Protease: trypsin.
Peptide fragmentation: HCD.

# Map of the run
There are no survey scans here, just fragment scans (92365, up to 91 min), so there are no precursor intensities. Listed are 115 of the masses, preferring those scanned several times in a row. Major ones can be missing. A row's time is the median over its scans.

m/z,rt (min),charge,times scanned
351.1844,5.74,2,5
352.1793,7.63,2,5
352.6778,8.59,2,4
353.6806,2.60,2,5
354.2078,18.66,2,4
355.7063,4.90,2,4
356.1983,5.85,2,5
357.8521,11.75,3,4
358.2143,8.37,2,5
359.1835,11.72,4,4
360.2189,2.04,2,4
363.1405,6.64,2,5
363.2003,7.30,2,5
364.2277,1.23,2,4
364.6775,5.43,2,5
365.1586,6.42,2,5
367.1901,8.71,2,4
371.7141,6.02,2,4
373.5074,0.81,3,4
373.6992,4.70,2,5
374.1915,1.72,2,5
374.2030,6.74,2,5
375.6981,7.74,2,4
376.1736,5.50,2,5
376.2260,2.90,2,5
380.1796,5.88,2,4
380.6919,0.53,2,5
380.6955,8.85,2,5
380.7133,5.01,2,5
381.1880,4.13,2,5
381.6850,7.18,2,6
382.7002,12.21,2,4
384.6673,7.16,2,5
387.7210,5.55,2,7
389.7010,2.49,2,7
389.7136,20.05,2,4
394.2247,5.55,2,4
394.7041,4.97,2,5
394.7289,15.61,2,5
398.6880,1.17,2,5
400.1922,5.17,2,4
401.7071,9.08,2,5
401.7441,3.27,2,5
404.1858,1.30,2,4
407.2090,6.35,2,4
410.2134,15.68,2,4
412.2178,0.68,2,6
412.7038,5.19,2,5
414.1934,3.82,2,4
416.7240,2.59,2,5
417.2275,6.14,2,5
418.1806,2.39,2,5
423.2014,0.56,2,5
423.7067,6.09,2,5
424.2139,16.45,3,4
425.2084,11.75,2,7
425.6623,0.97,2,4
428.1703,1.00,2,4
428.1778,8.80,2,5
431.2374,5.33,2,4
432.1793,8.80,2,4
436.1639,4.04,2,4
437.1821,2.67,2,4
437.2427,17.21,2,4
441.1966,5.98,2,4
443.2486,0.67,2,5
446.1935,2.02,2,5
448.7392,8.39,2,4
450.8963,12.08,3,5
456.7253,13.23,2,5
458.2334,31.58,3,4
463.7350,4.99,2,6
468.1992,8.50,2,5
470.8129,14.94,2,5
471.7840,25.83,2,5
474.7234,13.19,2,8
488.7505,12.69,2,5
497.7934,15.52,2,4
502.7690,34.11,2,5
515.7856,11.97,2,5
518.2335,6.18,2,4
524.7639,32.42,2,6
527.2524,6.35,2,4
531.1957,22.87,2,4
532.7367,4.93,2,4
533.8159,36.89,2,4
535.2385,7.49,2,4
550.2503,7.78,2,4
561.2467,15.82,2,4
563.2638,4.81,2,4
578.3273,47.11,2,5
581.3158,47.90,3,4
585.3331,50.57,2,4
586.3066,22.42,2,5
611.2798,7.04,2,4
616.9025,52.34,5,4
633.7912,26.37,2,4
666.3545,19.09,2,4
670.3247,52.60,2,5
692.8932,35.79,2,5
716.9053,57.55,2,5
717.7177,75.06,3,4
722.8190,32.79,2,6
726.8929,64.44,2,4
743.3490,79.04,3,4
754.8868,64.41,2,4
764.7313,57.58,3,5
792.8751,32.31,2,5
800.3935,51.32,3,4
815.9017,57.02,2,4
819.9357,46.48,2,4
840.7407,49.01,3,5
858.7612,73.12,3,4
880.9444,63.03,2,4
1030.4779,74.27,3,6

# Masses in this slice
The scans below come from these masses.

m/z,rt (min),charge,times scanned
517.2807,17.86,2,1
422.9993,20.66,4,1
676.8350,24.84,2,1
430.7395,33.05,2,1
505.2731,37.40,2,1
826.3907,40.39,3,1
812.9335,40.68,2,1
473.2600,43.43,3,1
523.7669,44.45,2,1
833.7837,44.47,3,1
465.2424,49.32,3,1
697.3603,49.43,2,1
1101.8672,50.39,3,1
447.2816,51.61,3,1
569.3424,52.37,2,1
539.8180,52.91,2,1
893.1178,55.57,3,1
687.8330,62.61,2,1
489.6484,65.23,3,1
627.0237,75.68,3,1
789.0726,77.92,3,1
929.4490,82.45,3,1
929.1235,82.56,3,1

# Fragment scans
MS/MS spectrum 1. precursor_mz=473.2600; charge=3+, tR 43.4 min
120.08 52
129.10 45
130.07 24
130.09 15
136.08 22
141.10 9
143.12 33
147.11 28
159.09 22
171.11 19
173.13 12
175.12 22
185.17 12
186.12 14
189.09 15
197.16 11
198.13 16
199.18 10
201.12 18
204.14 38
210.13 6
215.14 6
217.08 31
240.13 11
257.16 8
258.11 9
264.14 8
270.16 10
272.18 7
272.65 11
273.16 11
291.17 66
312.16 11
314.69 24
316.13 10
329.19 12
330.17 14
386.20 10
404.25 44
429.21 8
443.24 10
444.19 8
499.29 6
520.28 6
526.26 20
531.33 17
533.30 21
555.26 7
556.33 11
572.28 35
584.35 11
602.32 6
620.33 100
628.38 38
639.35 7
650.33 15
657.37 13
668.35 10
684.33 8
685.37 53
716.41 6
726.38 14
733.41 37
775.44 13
First choice: KQEWLLSELSGK (0.99)
Fragment matches:
y1-18: 129.10
y1-17: 130.09
y1: 147.11
immonium W: 159.09
internal LS-28: 173.13
y2-18: 186.12
internal SE-28: 189.09
internal LS: 201.12
y2: 204.14
internal SE: 217.08
b2-17: 240.13
b2: 257.16
internal QE: 258.11
y3-18: 273.16
y3: 291.17
internal LSE-18: 312.16
internal EW: 316.13
internal LSE: 330.17
y4: 404.25
internal EWL: 429.21
internal QEW: 444.19
y5: 533.30
b4-17: 555.26
b4: 572.28
y6-18: 602.32
y6: 620.33
a5: 657.37
b5: 685.37
y7: 733.41

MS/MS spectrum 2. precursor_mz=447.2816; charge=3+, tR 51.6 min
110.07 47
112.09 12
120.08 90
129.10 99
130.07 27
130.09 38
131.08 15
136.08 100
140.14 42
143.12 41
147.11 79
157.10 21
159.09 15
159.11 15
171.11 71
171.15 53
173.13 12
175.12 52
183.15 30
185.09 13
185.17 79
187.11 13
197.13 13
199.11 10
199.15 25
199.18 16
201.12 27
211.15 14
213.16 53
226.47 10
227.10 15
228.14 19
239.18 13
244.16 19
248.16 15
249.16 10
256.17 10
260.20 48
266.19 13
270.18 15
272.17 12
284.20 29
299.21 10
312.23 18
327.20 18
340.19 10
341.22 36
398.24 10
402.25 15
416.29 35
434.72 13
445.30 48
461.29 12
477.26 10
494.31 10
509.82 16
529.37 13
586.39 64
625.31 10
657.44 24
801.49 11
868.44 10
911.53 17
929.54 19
First choice: IVVVGAGSAGLGVLK (0.99)
Fragment matches:
y1-18: 129.10
y1-17: 130.09
y1: 147.11
a2: 185.17
b2: 213.16
internal VGA: 228.14
internal VVG: 256.17
y2: 260.20
internal LGV: 270.18
b3: 312.23
internal VVGA: 327.20
y4: 416.29
y5: 529.37
y6: 586.39
y7: 657.44
y9: 801.49
y11-18: 911.53
y11: 929.54

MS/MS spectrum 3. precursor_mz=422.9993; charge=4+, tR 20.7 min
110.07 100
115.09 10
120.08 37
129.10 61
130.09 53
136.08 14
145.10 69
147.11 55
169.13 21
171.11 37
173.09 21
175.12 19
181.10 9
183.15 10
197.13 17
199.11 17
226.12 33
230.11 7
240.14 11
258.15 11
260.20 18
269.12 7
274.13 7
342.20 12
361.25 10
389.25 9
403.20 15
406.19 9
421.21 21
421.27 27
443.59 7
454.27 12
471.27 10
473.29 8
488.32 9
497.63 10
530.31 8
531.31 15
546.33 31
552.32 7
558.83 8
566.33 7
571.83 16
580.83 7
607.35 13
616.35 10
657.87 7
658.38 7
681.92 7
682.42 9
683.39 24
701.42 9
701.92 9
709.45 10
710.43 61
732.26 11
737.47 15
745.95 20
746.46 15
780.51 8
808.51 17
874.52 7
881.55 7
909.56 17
First choice: PTAGSLRPILHGQTLK (0.70) or PTAGTLRPIVHGQTLK (0.20)
More than one sequence is compatible with the scan.
Fragment matches, taking the likeliest candidate:
immonium H: 110.07
y1-18: 129.10
y1-17: 130.09
internal TA-28: 145.10
y1: 147.11
a2: 171.11
internal TA: 173.09
b2-18: 181.10
b2: 199.11
internal QT: 230.11
internal GSL-18: 240.14
internal GSL: 258.15
y2: 260.20
b7^2: 342.20
y3: 361.25
b13^3: 443.59
y14^3: 497.63
y5: 546.33
y12^2: 681.92
y12^2 M+1: 682.42
b7: 683.39
y13-18^2: 701.42
y13-17^2: 701.92
y13^2: 710.43
y14^2: 745.95
y8: 909.56

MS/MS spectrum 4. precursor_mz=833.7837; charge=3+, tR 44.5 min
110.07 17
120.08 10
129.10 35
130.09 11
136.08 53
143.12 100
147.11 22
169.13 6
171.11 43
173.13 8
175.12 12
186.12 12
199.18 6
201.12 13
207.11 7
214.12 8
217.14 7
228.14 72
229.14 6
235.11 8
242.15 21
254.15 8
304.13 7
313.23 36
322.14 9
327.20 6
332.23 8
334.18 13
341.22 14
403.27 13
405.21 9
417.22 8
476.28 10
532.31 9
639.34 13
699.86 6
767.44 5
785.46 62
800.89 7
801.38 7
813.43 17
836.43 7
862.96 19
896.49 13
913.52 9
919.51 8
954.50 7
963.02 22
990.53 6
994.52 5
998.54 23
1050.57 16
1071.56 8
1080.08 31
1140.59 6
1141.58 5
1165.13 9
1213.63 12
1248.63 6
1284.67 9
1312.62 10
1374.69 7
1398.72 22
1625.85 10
First choice: AVGIYASLVNINAYHQPGVEAGKK (0.99)
Fragment matches:
immonium H: 110.07
y1-18: 129.10
y1-17: 130.09
immonium Y: 136.08
a2: 143.12
y1: 147.11
b2: 171.11
internal SL-28: 173.13
internal GK: 186.12
internal SL: 201.12
internal YA-28: 207.11
internal VN: 214.12
b3: 228.14
internal YA: 235.11
internal PGV: 254.15
internal YAS-18: 304.13
a4: 313.23
internal YAS: 322.14
internal LVN: 327.20
y3: 332.23
internal GIY: 334.18
b4: 341.22
y4: 403.27
internal GIYA: 405.21
y5: 532.31
y13^2: 699.86
y8: 785.46
y15^2: 813.43
y16^2: 862.96
y9-17: 896.49
y9: 913.52
y17^2: 919.51
y18-17^2: 954.50
y18^2: 963.02
y19^2: 998.54
y10: 1050.57
y20-17^2: 1071.56
y20^2: 1080.08
y22^2: 1165.13
y11: 1213.63
y12: 1284.67
y13: 1398.72
y15: 1625.85

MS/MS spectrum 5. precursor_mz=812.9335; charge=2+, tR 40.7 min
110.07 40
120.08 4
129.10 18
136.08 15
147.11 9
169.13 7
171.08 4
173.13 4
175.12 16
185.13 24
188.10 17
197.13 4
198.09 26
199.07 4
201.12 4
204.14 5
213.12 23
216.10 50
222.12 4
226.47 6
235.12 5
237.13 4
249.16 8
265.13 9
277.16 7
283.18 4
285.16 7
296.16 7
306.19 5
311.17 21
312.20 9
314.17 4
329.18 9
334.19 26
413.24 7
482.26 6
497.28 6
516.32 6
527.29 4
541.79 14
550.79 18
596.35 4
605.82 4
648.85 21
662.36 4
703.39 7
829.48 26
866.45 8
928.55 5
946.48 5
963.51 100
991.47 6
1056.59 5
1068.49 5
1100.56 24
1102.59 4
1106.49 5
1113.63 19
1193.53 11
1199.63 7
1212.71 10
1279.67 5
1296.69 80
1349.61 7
First choice: NTIPVHPYGWTALR (0.99)
Fragment matches:
immonium H: 110.07
immonium Y: 136.08
internal PV-28: 169.13
y1: 175.12
internal AL: 185.13
a2: 188.10
internal PV: 197.13
b2-18: 198.09
b2-17: 199.07
b2: 216.10
internal HP: 235.12
internal VH: 237.13
b3-18: 311.17
internal TIP: 312.20
b3: 329.18
internal PVH: 334.19
y8^2: 482.26
y9-18^2: 541.79
y9^2: 550.79
y11^2: 648.85
b6: 662.36
y6: 703.39
y7: 866.45
y8-17: 946.48
y8: 963.51
y9: 1100.56
y10: 1199.63
y11-17: 1279.67
y11: 1296.69

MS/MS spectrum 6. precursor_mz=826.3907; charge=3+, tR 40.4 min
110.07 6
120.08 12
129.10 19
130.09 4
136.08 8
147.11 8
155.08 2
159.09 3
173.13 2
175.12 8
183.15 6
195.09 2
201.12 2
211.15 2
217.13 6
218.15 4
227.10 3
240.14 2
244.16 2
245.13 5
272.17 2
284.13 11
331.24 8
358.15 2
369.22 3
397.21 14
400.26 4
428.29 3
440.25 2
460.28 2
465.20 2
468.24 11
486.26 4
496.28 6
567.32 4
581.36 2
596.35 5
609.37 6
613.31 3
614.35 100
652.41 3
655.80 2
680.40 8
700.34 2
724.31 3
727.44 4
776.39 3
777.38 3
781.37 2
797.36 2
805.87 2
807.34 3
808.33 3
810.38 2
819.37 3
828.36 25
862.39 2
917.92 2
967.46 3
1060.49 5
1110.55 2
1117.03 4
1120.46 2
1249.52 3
First choice: FPLGEVSLQEKEEEEEEEQAK (0.90)
Fragment matches:
immonium F: 120.08
y1-18: 129.10
y1-17: 130.09
y1: 147.11
y2-17: 201.12
a2: 217.13
y2: 218.15
b2: 245.13
y20^3: 777.38
y7: 862.39
y15^2: 917.92
y16^2: 967.46
y18^2: 1060.49
y19^2: 1117.03
y9: 1120.46
y10: 1249.52

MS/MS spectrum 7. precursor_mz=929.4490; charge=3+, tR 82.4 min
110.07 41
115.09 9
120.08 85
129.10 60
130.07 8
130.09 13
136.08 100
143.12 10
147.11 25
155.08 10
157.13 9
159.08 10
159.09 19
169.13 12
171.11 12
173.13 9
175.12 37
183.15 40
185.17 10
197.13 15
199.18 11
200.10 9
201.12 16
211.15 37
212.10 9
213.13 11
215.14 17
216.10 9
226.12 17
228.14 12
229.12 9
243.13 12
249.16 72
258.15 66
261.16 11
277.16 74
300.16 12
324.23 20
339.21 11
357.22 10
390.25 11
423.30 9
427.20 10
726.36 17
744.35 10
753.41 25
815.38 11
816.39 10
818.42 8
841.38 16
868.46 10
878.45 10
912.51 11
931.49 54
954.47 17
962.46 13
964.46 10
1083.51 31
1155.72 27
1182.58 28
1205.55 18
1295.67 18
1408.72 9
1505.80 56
First choice: YLLYVDGSLLDSQ(deam)INEFASMVHDR (0.60) or YLLYVDGSLLDSQINEFASMVHDR isolated at M+1 (0.10)
A deamidated peptide is hard to tell from a heavier isotope of the unmodified one.
Fragment matches, taking the likeliest candidate:
immonium H: 110.07
immonium F: 120.08
immonium Y: 136.08
y1: 175.12
a2: 249.16
internal GSL: 258.15
b2: 277.16
y3: 427.20
y6: 744.35
y8: 962.46
y10: 1205.55

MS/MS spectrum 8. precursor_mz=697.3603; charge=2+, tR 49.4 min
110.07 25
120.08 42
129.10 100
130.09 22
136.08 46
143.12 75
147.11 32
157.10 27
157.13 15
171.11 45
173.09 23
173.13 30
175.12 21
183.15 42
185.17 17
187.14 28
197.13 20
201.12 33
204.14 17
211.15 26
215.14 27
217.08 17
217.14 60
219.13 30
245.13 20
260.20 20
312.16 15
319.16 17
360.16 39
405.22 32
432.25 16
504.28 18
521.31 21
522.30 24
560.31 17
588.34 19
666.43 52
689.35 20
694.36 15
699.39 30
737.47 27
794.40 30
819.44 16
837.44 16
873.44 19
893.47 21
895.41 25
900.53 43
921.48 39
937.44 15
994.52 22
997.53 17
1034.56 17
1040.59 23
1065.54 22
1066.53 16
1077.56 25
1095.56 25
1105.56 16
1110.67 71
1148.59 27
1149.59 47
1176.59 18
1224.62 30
First choice: MLDINLFREDK (0.99)
Fragment matches:
immonium F: 120.08
y1-18: 129.10
y1-17: 130.09
y1: 147.11
a2: 217.14
b2: 245.13
b3: 360.16
y5: 694.36
y7: 921.48
y8: 1034.56
y9: 1149.59

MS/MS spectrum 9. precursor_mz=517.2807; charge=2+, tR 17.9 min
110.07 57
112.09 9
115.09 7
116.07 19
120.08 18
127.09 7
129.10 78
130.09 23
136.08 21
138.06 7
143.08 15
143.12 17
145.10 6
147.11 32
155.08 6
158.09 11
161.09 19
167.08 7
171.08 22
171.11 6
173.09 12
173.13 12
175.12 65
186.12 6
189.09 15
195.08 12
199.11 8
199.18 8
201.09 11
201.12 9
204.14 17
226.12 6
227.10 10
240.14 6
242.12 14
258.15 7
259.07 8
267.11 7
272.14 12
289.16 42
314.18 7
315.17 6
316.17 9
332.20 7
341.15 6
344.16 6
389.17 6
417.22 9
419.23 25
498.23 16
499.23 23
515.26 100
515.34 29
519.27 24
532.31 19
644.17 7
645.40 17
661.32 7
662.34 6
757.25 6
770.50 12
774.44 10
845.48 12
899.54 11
First choice: STAEIISQGK (0.99)
Fragment matches:
y1-18: 129.10
y1-17: 130.09
y1: 147.11
a2: 161.09
b2-18: 171.08
y2-18: 186.12
b2: 189.09
y2: 204.14
b3-18: 242.12
y5-17^2: 258.15
internal AEI: 314.18
y3-17: 315.17
y3: 332.20
b4: 389.17
y4: 419.23
y5: 532.31
y6: 645.40
y7: 774.44
y8: 845.48

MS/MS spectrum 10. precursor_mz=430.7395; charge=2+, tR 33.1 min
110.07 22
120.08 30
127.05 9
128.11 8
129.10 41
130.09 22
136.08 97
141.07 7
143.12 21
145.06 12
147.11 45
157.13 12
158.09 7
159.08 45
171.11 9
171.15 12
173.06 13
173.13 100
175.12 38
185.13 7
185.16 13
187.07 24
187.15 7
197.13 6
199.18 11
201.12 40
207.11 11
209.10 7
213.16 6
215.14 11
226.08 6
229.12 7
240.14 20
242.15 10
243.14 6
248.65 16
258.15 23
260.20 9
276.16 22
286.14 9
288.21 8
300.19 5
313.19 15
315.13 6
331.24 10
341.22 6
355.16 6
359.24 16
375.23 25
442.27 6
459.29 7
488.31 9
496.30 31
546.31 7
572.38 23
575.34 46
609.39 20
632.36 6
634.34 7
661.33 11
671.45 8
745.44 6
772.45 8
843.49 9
First choice: DGLSIVEK (0.99)
Fragment matches:
y1-18: 129.10
y1-17: 130.09
a2: 145.06
y1: 147.11
b2: 173.06
a3: 258.15
y2: 276.16
b3: 286.14
internal SIV: 300.19
b4-18: 355.16
y3: 375.23
y4: 488.31
y5: 575.34
y7: 745.44
Further peaks fit a co-eluting peptide: SIQDAYIHAIR, charge 3, m/z 429.57; its peaks: y1 175.12, b2 201.12, y2 288.21, y3 359.24, y4 496.30, y5 609.39, y6 772.45, y7 843.49

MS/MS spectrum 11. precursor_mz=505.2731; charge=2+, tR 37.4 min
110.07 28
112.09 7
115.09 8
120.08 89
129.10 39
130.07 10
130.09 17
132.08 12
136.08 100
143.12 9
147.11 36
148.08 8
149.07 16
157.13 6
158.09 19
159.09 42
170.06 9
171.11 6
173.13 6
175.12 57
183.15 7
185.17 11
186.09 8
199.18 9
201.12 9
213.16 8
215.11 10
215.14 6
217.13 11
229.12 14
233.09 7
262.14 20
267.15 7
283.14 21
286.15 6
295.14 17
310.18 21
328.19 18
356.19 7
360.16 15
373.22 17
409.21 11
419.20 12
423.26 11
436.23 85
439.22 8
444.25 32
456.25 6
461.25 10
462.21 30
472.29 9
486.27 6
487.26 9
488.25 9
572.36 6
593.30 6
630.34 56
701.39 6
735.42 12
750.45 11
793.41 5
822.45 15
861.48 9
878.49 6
First choice: MQDLVLYK (0.99)
Fragment matches:
y1-18: 129.10
y1-17: 130.09
immonium Y: 136.08
y1: 147.11
y2: 310.18
y3: 423.26
y6: 750.45
y7-17: 861.48
y7: 878.49

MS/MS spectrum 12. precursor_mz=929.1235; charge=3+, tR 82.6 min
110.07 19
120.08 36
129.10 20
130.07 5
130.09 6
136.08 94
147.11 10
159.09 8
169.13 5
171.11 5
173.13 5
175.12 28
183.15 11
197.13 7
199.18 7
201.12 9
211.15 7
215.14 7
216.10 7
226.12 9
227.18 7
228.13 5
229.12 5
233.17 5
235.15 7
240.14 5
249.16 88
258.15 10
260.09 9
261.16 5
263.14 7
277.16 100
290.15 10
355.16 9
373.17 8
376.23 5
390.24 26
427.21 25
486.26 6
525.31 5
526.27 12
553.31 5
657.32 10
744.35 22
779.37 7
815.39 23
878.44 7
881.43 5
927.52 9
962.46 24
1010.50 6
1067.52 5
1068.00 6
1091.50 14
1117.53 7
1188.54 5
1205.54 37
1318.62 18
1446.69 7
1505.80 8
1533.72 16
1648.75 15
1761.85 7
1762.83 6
First choice: YLLYVDGSLLDSQINEFASMVHDR (0.99)
Fragment matches:
immonium H: 110.07
immonium F: 120.08
immonium Y: 136.08
internal SL-28: 173.13
y1: 175.12
internal LL-28: 199.18
internal SL: 201.12
internal SQ: 216.10
internal LL: 227.18
internal IN: 228.13
internal LD: 229.12
internal YV-28: 235.15
internal GSL-18: 240.14
a2: 249.16
internal GSL: 258.15
internal DGS: 260.09
internal YV: 263.14
b2: 277.16
y2: 290.15
internal DGSL: 373.17
internal LYV: 376.23
b3: 390.24
y3: 427.21
a4: 525.31
y4: 526.27
b4: 553.31
y5: 657.32
y6: 744.35
y7: 815.39
y15^2: 881.43
y8: 962.46
y9: 1091.50
y10: 1205.54
y11: 1318.62
y12: 1446.69
y13: 1533.72
y14: 1648.75

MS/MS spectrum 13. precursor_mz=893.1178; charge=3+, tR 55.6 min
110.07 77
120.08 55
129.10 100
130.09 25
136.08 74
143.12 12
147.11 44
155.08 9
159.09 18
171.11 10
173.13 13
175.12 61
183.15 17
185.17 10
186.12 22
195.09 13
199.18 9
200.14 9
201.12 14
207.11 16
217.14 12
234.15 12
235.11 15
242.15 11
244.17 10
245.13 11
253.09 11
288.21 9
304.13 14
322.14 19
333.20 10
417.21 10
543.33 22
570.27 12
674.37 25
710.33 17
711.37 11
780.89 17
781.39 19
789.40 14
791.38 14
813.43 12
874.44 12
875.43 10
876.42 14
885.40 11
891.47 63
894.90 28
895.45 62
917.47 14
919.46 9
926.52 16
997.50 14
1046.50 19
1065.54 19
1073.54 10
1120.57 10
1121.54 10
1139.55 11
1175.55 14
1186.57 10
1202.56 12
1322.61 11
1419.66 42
First choice: YASILHGAIFGKPFEEQDMPASLR (0.99)
Fragment matches:
immonium H: 110.07
immonium F: 120.08
immonium Y: 136.08
internal SI-28: 173.13
y1: 175.12
internal GK: 186.12
internal HG: 195.09
internal SI: 201.12
a2: 207.11
internal PF-28: 217.14
b2: 235.11
internal GAI: 242.15
internal PF: 245.13
y2: 288.21
b3-18: 304.13
b3: 322.14
internal FGK: 333.20
b4-18: 417.21
y5: 543.33
y6: 674.37
y12^2: 710.33
y7: 789.40
b8: 813.43
y15^2: 876.42
b9: 926.52
y9: 1046.50
y19^2: 1065.54
y10: 1175.55
b22-18^2: 1186.57
y11: 1322.61
y12: 1419.66

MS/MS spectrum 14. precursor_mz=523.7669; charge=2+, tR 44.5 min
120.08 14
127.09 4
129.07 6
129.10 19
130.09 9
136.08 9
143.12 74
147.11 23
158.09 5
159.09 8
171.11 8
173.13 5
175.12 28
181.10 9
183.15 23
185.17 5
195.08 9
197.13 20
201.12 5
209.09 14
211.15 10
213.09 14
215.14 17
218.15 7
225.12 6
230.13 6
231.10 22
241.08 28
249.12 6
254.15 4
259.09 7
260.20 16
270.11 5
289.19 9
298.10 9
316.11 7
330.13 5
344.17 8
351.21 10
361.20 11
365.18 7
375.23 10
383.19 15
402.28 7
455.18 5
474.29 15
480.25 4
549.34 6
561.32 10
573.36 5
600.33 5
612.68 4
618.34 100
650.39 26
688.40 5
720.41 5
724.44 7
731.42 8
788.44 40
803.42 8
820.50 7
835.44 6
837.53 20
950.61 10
First choice: EEGIGSLWR (0.99)
Fragment matches:
y1-17: 158.09
immonium W: 159.09
y1: 175.12
a2: 231.10
b2-18: 241.08
b2: 259.09
b3-18: 298.10
b3: 316.11
y2-17: 344.17
y2: 361.20
y3: 474.29
y4: 561.32
y5-18: 600.33
y5: 618.34
y6: 731.42
y7: 788.44
Further peaks fit a co-eluting peptide: EPGITFLAAK, charge 2, m/z 523.80; its peaks: y1 147.11, y2 218.15, y3 289.19, y4 402.28, y5 549.34, y6 650.39, y8 820.50

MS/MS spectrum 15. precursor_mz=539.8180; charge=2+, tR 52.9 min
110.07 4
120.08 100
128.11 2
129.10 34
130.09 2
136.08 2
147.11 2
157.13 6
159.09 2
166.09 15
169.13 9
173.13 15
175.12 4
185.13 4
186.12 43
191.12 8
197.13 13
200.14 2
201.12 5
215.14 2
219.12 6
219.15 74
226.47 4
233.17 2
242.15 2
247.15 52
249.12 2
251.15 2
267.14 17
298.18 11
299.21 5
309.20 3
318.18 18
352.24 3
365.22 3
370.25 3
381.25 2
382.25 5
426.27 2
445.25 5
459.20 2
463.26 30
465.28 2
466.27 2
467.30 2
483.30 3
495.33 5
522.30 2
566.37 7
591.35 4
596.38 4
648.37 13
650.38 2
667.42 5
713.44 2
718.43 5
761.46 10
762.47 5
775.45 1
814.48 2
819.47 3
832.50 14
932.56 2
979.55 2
First choice: VFALLKEMK (0.95)
Fragment matches:
immonium F: 120.08
y1-18: 129.10
y1-17: 130.09
y1: 147.11
internal AL-28: 157.13
internal AL: 185.13
internal FA-28: 191.12
internal FA: 219.12
a2: 219.15
b2: 247.15
b3: 318.18
y5: 648.37
y6: 761.46
y7-18: 814.48
y7: 832.50
y8: 979.55

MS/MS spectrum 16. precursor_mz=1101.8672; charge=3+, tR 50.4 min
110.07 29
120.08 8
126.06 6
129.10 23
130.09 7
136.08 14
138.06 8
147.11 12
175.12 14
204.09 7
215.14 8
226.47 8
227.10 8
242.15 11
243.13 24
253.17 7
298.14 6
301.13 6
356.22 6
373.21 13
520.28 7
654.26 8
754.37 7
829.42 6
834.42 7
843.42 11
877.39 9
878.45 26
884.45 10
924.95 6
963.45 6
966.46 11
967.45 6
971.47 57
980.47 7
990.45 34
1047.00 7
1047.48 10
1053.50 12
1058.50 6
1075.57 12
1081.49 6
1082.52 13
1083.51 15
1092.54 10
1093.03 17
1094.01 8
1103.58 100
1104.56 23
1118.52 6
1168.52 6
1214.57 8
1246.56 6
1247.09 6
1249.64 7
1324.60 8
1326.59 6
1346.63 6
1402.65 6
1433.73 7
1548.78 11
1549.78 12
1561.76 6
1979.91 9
First choice: LELQQSLEQAALPEAQEEKDSPDYASGTQK (0.90)
Fragment matches:
y1-18: 129.10
y1-17: 130.09
immonium Y: 136.08
y1: 147.11
a2: 215.14
b2: 243.13
internal PEA: 298.14
b3: 356.22
y5: 520.28
y7: 754.37
y16^2: 877.39
y9: 966.46
y18^2: 990.45
y19^2: 1047.00
y10: 1053.50
y20^2: 1082.52
y11: 1168.52
y23^2: 1246.56
y25^2: 1346.63
y18: 1979.91

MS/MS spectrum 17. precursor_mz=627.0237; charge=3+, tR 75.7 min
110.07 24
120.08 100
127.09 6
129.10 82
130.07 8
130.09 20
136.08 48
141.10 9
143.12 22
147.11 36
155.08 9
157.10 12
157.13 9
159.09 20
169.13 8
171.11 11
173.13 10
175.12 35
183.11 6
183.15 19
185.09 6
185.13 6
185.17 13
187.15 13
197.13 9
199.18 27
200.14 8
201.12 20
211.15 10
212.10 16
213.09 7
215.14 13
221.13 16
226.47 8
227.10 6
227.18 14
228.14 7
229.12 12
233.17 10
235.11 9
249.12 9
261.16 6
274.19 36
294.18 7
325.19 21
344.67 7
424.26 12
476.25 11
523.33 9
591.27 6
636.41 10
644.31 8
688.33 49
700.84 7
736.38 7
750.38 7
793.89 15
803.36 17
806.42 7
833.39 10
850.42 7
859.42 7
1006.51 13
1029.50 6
First choice: ILPNIVVLTIDPDSDVR (0.90)
Fragment matches:
y1: 175.12
a2: 199.18
b2: 227.18
y2: 274.19
y6^2: 344.67
y4: 476.25
y6: 688.33
y7: 803.36

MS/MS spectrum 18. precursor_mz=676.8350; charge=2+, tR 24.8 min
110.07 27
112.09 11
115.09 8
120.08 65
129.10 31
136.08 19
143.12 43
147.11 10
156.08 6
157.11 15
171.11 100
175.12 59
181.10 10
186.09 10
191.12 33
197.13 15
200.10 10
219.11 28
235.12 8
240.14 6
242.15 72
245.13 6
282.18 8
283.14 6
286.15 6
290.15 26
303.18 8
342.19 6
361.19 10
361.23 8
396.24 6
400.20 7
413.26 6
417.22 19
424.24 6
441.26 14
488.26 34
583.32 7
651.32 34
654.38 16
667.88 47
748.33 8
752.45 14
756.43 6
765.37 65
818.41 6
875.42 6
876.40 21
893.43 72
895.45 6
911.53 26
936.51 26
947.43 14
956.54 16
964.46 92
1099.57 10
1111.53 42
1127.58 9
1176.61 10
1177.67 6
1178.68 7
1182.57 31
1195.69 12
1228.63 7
First choice: VAAFAQNYANQR (0.90)
Fragment matches:
immonium R-17: 112.09
immonium F: 120.08
immonium Y: 136.08
a2: 143.12
y1-18: 157.11
b2: 171.11
y1: 175.12
internal AN: 186.09
internal AF-28: 191.12
internal AQ: 200.10
internal AF: 219.11
b3: 242.15
y2-17: 286.15
internal AAF: 290.15
y2: 303.18
internal AAFA: 361.19
y3-17: 400.20
y3: 417.22
y4: 488.26
y6-17: 748.33
y6: 765.37
y7-17: 876.40
y7: 893.43
y8-17: 947.43
y8: 964.46
y9: 1111.53
y10: 1182.57
Further peaks fit a co-eluting peptide: RNAVPITPTLNR, charge 2, m/z 676.39; its peaks: b3 342.19, b4 441.26, b7 752.45, y8 911.53, b11 1177.67, y11 1195.69

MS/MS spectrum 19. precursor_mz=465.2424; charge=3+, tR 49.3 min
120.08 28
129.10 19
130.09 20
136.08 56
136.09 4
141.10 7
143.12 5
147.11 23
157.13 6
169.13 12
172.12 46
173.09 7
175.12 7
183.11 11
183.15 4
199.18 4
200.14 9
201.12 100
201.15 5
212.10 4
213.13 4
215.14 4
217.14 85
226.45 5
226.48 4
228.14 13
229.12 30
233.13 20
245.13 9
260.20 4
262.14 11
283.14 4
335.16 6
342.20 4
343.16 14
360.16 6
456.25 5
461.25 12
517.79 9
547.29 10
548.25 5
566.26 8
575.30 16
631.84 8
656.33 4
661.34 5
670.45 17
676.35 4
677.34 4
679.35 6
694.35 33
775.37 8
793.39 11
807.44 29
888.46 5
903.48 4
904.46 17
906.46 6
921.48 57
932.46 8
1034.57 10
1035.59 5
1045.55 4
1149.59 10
Same neutral mass as scan 8, at another charge and at about the same time. The peaks in common include scan 8's b2, b3, y1, y5, y7, y8 and y9.
First choice: MLDINLFREDK (0.99)
Fragment matches:
immonium F: 120.08
y1-18: 129.10
y1-17: 130.09
y1: 147.11
internal IN-28: 200.14
internal LD-28: 201.12
a2: 217.14
internal IN: 228.14
internal LD: 229.12
b2: 245.13
y2: 262.14
internal LDI: 342.20
internal DIN: 343.16
b3: 360.16
internal LDIN: 456.25
y7^2: 461.25
y8^2: 517.79
y4: 547.29
y9^2: 575.30
y10^2: 631.84
y5-18: 676.35
y5: 694.35
y6: 807.44
y7-18: 903.48
y7-17: 904.46
y7: 921.48
y8: 1034.57
y9: 1149.59

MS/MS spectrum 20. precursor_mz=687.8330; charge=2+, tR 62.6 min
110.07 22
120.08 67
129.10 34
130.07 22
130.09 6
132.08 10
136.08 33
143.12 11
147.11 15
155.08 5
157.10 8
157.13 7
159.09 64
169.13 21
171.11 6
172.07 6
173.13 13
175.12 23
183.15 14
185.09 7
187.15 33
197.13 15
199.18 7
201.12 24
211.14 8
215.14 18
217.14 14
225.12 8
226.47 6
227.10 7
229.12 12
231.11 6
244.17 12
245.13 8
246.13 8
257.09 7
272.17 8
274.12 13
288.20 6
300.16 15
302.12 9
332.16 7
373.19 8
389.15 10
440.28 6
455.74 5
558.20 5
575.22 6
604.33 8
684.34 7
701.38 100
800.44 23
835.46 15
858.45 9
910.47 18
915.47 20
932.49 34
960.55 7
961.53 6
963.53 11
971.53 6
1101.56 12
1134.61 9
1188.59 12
First choice: WSWDVPGFQPR (0.99)
Fragment matches:
immonium F: 120.08
immonium W: 159.09
y1: 175.12
a2: 246.13
y2: 272.17
b2: 274.12
internal FQP: 373.19
internal SWD: 389.15
b4: 575.22
y5: 604.33
y6-17: 684.34
y6: 701.38
y7: 800.44
y8: 915.47
y9: 1101.56
y10: 1188.59

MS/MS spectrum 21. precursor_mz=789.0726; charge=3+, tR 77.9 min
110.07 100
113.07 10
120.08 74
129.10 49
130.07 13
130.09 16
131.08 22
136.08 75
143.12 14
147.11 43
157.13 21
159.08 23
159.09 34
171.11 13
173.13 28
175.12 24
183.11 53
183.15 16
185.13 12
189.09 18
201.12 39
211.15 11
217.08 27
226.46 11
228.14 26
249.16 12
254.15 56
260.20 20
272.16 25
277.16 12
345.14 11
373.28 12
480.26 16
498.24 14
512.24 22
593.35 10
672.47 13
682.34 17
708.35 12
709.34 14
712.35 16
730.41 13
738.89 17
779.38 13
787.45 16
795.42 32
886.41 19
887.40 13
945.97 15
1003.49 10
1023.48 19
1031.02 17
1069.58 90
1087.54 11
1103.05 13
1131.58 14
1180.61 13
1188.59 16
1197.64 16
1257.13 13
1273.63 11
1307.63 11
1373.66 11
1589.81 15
First choice: unassigned

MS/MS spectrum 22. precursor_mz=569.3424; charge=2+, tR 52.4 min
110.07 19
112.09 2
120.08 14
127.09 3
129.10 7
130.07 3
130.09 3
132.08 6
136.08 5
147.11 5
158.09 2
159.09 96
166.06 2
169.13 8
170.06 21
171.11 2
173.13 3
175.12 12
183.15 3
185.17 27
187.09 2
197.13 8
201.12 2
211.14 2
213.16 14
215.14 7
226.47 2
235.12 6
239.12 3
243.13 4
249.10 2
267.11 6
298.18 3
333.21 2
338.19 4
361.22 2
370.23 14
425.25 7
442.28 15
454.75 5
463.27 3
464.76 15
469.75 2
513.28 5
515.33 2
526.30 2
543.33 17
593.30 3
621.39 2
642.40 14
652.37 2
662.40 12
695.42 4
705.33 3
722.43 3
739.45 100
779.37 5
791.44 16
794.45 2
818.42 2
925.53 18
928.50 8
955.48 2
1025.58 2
First choice: IVWPVTPGIR (0.99)
Fragment matches:
immonium R-17: 112.09
y1-17: 158.09
immonium W: 159.09
internal PV-28: 169.13
internal GI: 171.11
internal VT-28: 173.13
y1: 175.12
a2: 185.17
internal PV: 197.13
internal VT: 201.12
b2: 213.16
internal PVT: 298.18
y7-18^2: 361.22
y7^2: 370.23
y4-17: 425.25
y4: 442.28
y8-17^2: 454.75
y8^2: 463.27
y5-17: 526.30
y5: 543.33
y6: 642.40
y7-17: 722.43
y7: 739.45
y8: 925.53

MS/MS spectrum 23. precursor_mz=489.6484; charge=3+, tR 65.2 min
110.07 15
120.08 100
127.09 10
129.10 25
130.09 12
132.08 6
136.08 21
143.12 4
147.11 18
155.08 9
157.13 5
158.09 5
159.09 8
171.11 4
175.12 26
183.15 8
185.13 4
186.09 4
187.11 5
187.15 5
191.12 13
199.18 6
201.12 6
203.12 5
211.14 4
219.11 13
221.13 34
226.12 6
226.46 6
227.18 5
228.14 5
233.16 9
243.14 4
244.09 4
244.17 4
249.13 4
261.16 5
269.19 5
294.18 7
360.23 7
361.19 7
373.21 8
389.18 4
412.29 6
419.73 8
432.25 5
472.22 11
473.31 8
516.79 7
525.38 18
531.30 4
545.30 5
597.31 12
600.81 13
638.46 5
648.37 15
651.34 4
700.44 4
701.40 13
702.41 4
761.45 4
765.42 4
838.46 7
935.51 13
First choice: KLVAILENLLNVK (0.90)
Fragment matches:
y1-18: 129.10
y1-17: 130.09
y1: 147.11
y3: 360.23
b4: 412.29
y4: 473.31
b5: 525.38
b6: 638.46
y6: 700.44

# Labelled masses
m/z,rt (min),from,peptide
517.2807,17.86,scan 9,STAEIISQGK
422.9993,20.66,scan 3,PTAGSLRPILHGQTLK (uncertain)
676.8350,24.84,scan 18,VAAFAQNYANQR
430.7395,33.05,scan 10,DGLSIVEK
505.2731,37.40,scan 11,MQDLVLYK
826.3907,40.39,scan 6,FPLGEVSLQEKEEEEEEEQAK
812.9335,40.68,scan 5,NTIPVHPYGWTALR
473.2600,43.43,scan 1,KQEWLLSELSGK
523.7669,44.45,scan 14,EEGIGSLWR
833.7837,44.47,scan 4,AVGIYASLVNINAYHQPGVEAGKK
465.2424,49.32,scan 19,MLDINLFREDK
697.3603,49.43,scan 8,MLDINLFREDK
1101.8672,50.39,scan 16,LELQQSLEQAALPEAQEEKDSPDYASGTQK
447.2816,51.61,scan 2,IVVVGAGSAGLGVLK
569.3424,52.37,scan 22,IVWPVTPGIR
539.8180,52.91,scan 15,VFALLKEMK
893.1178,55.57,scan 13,YASILHGAIFGKPFEEQDMPASLR
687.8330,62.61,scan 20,WSWDVPGFQPR
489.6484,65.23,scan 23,KLVAILENLLNVK
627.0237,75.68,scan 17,ILPNIVVLTIDPDSDVR
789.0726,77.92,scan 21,unlabelled
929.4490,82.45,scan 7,YLLYVDGSLLDSQ(deam)INEFASMVHDR (uncertain)
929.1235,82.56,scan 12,YLLYVDGSLLDSQINEFASMVHDR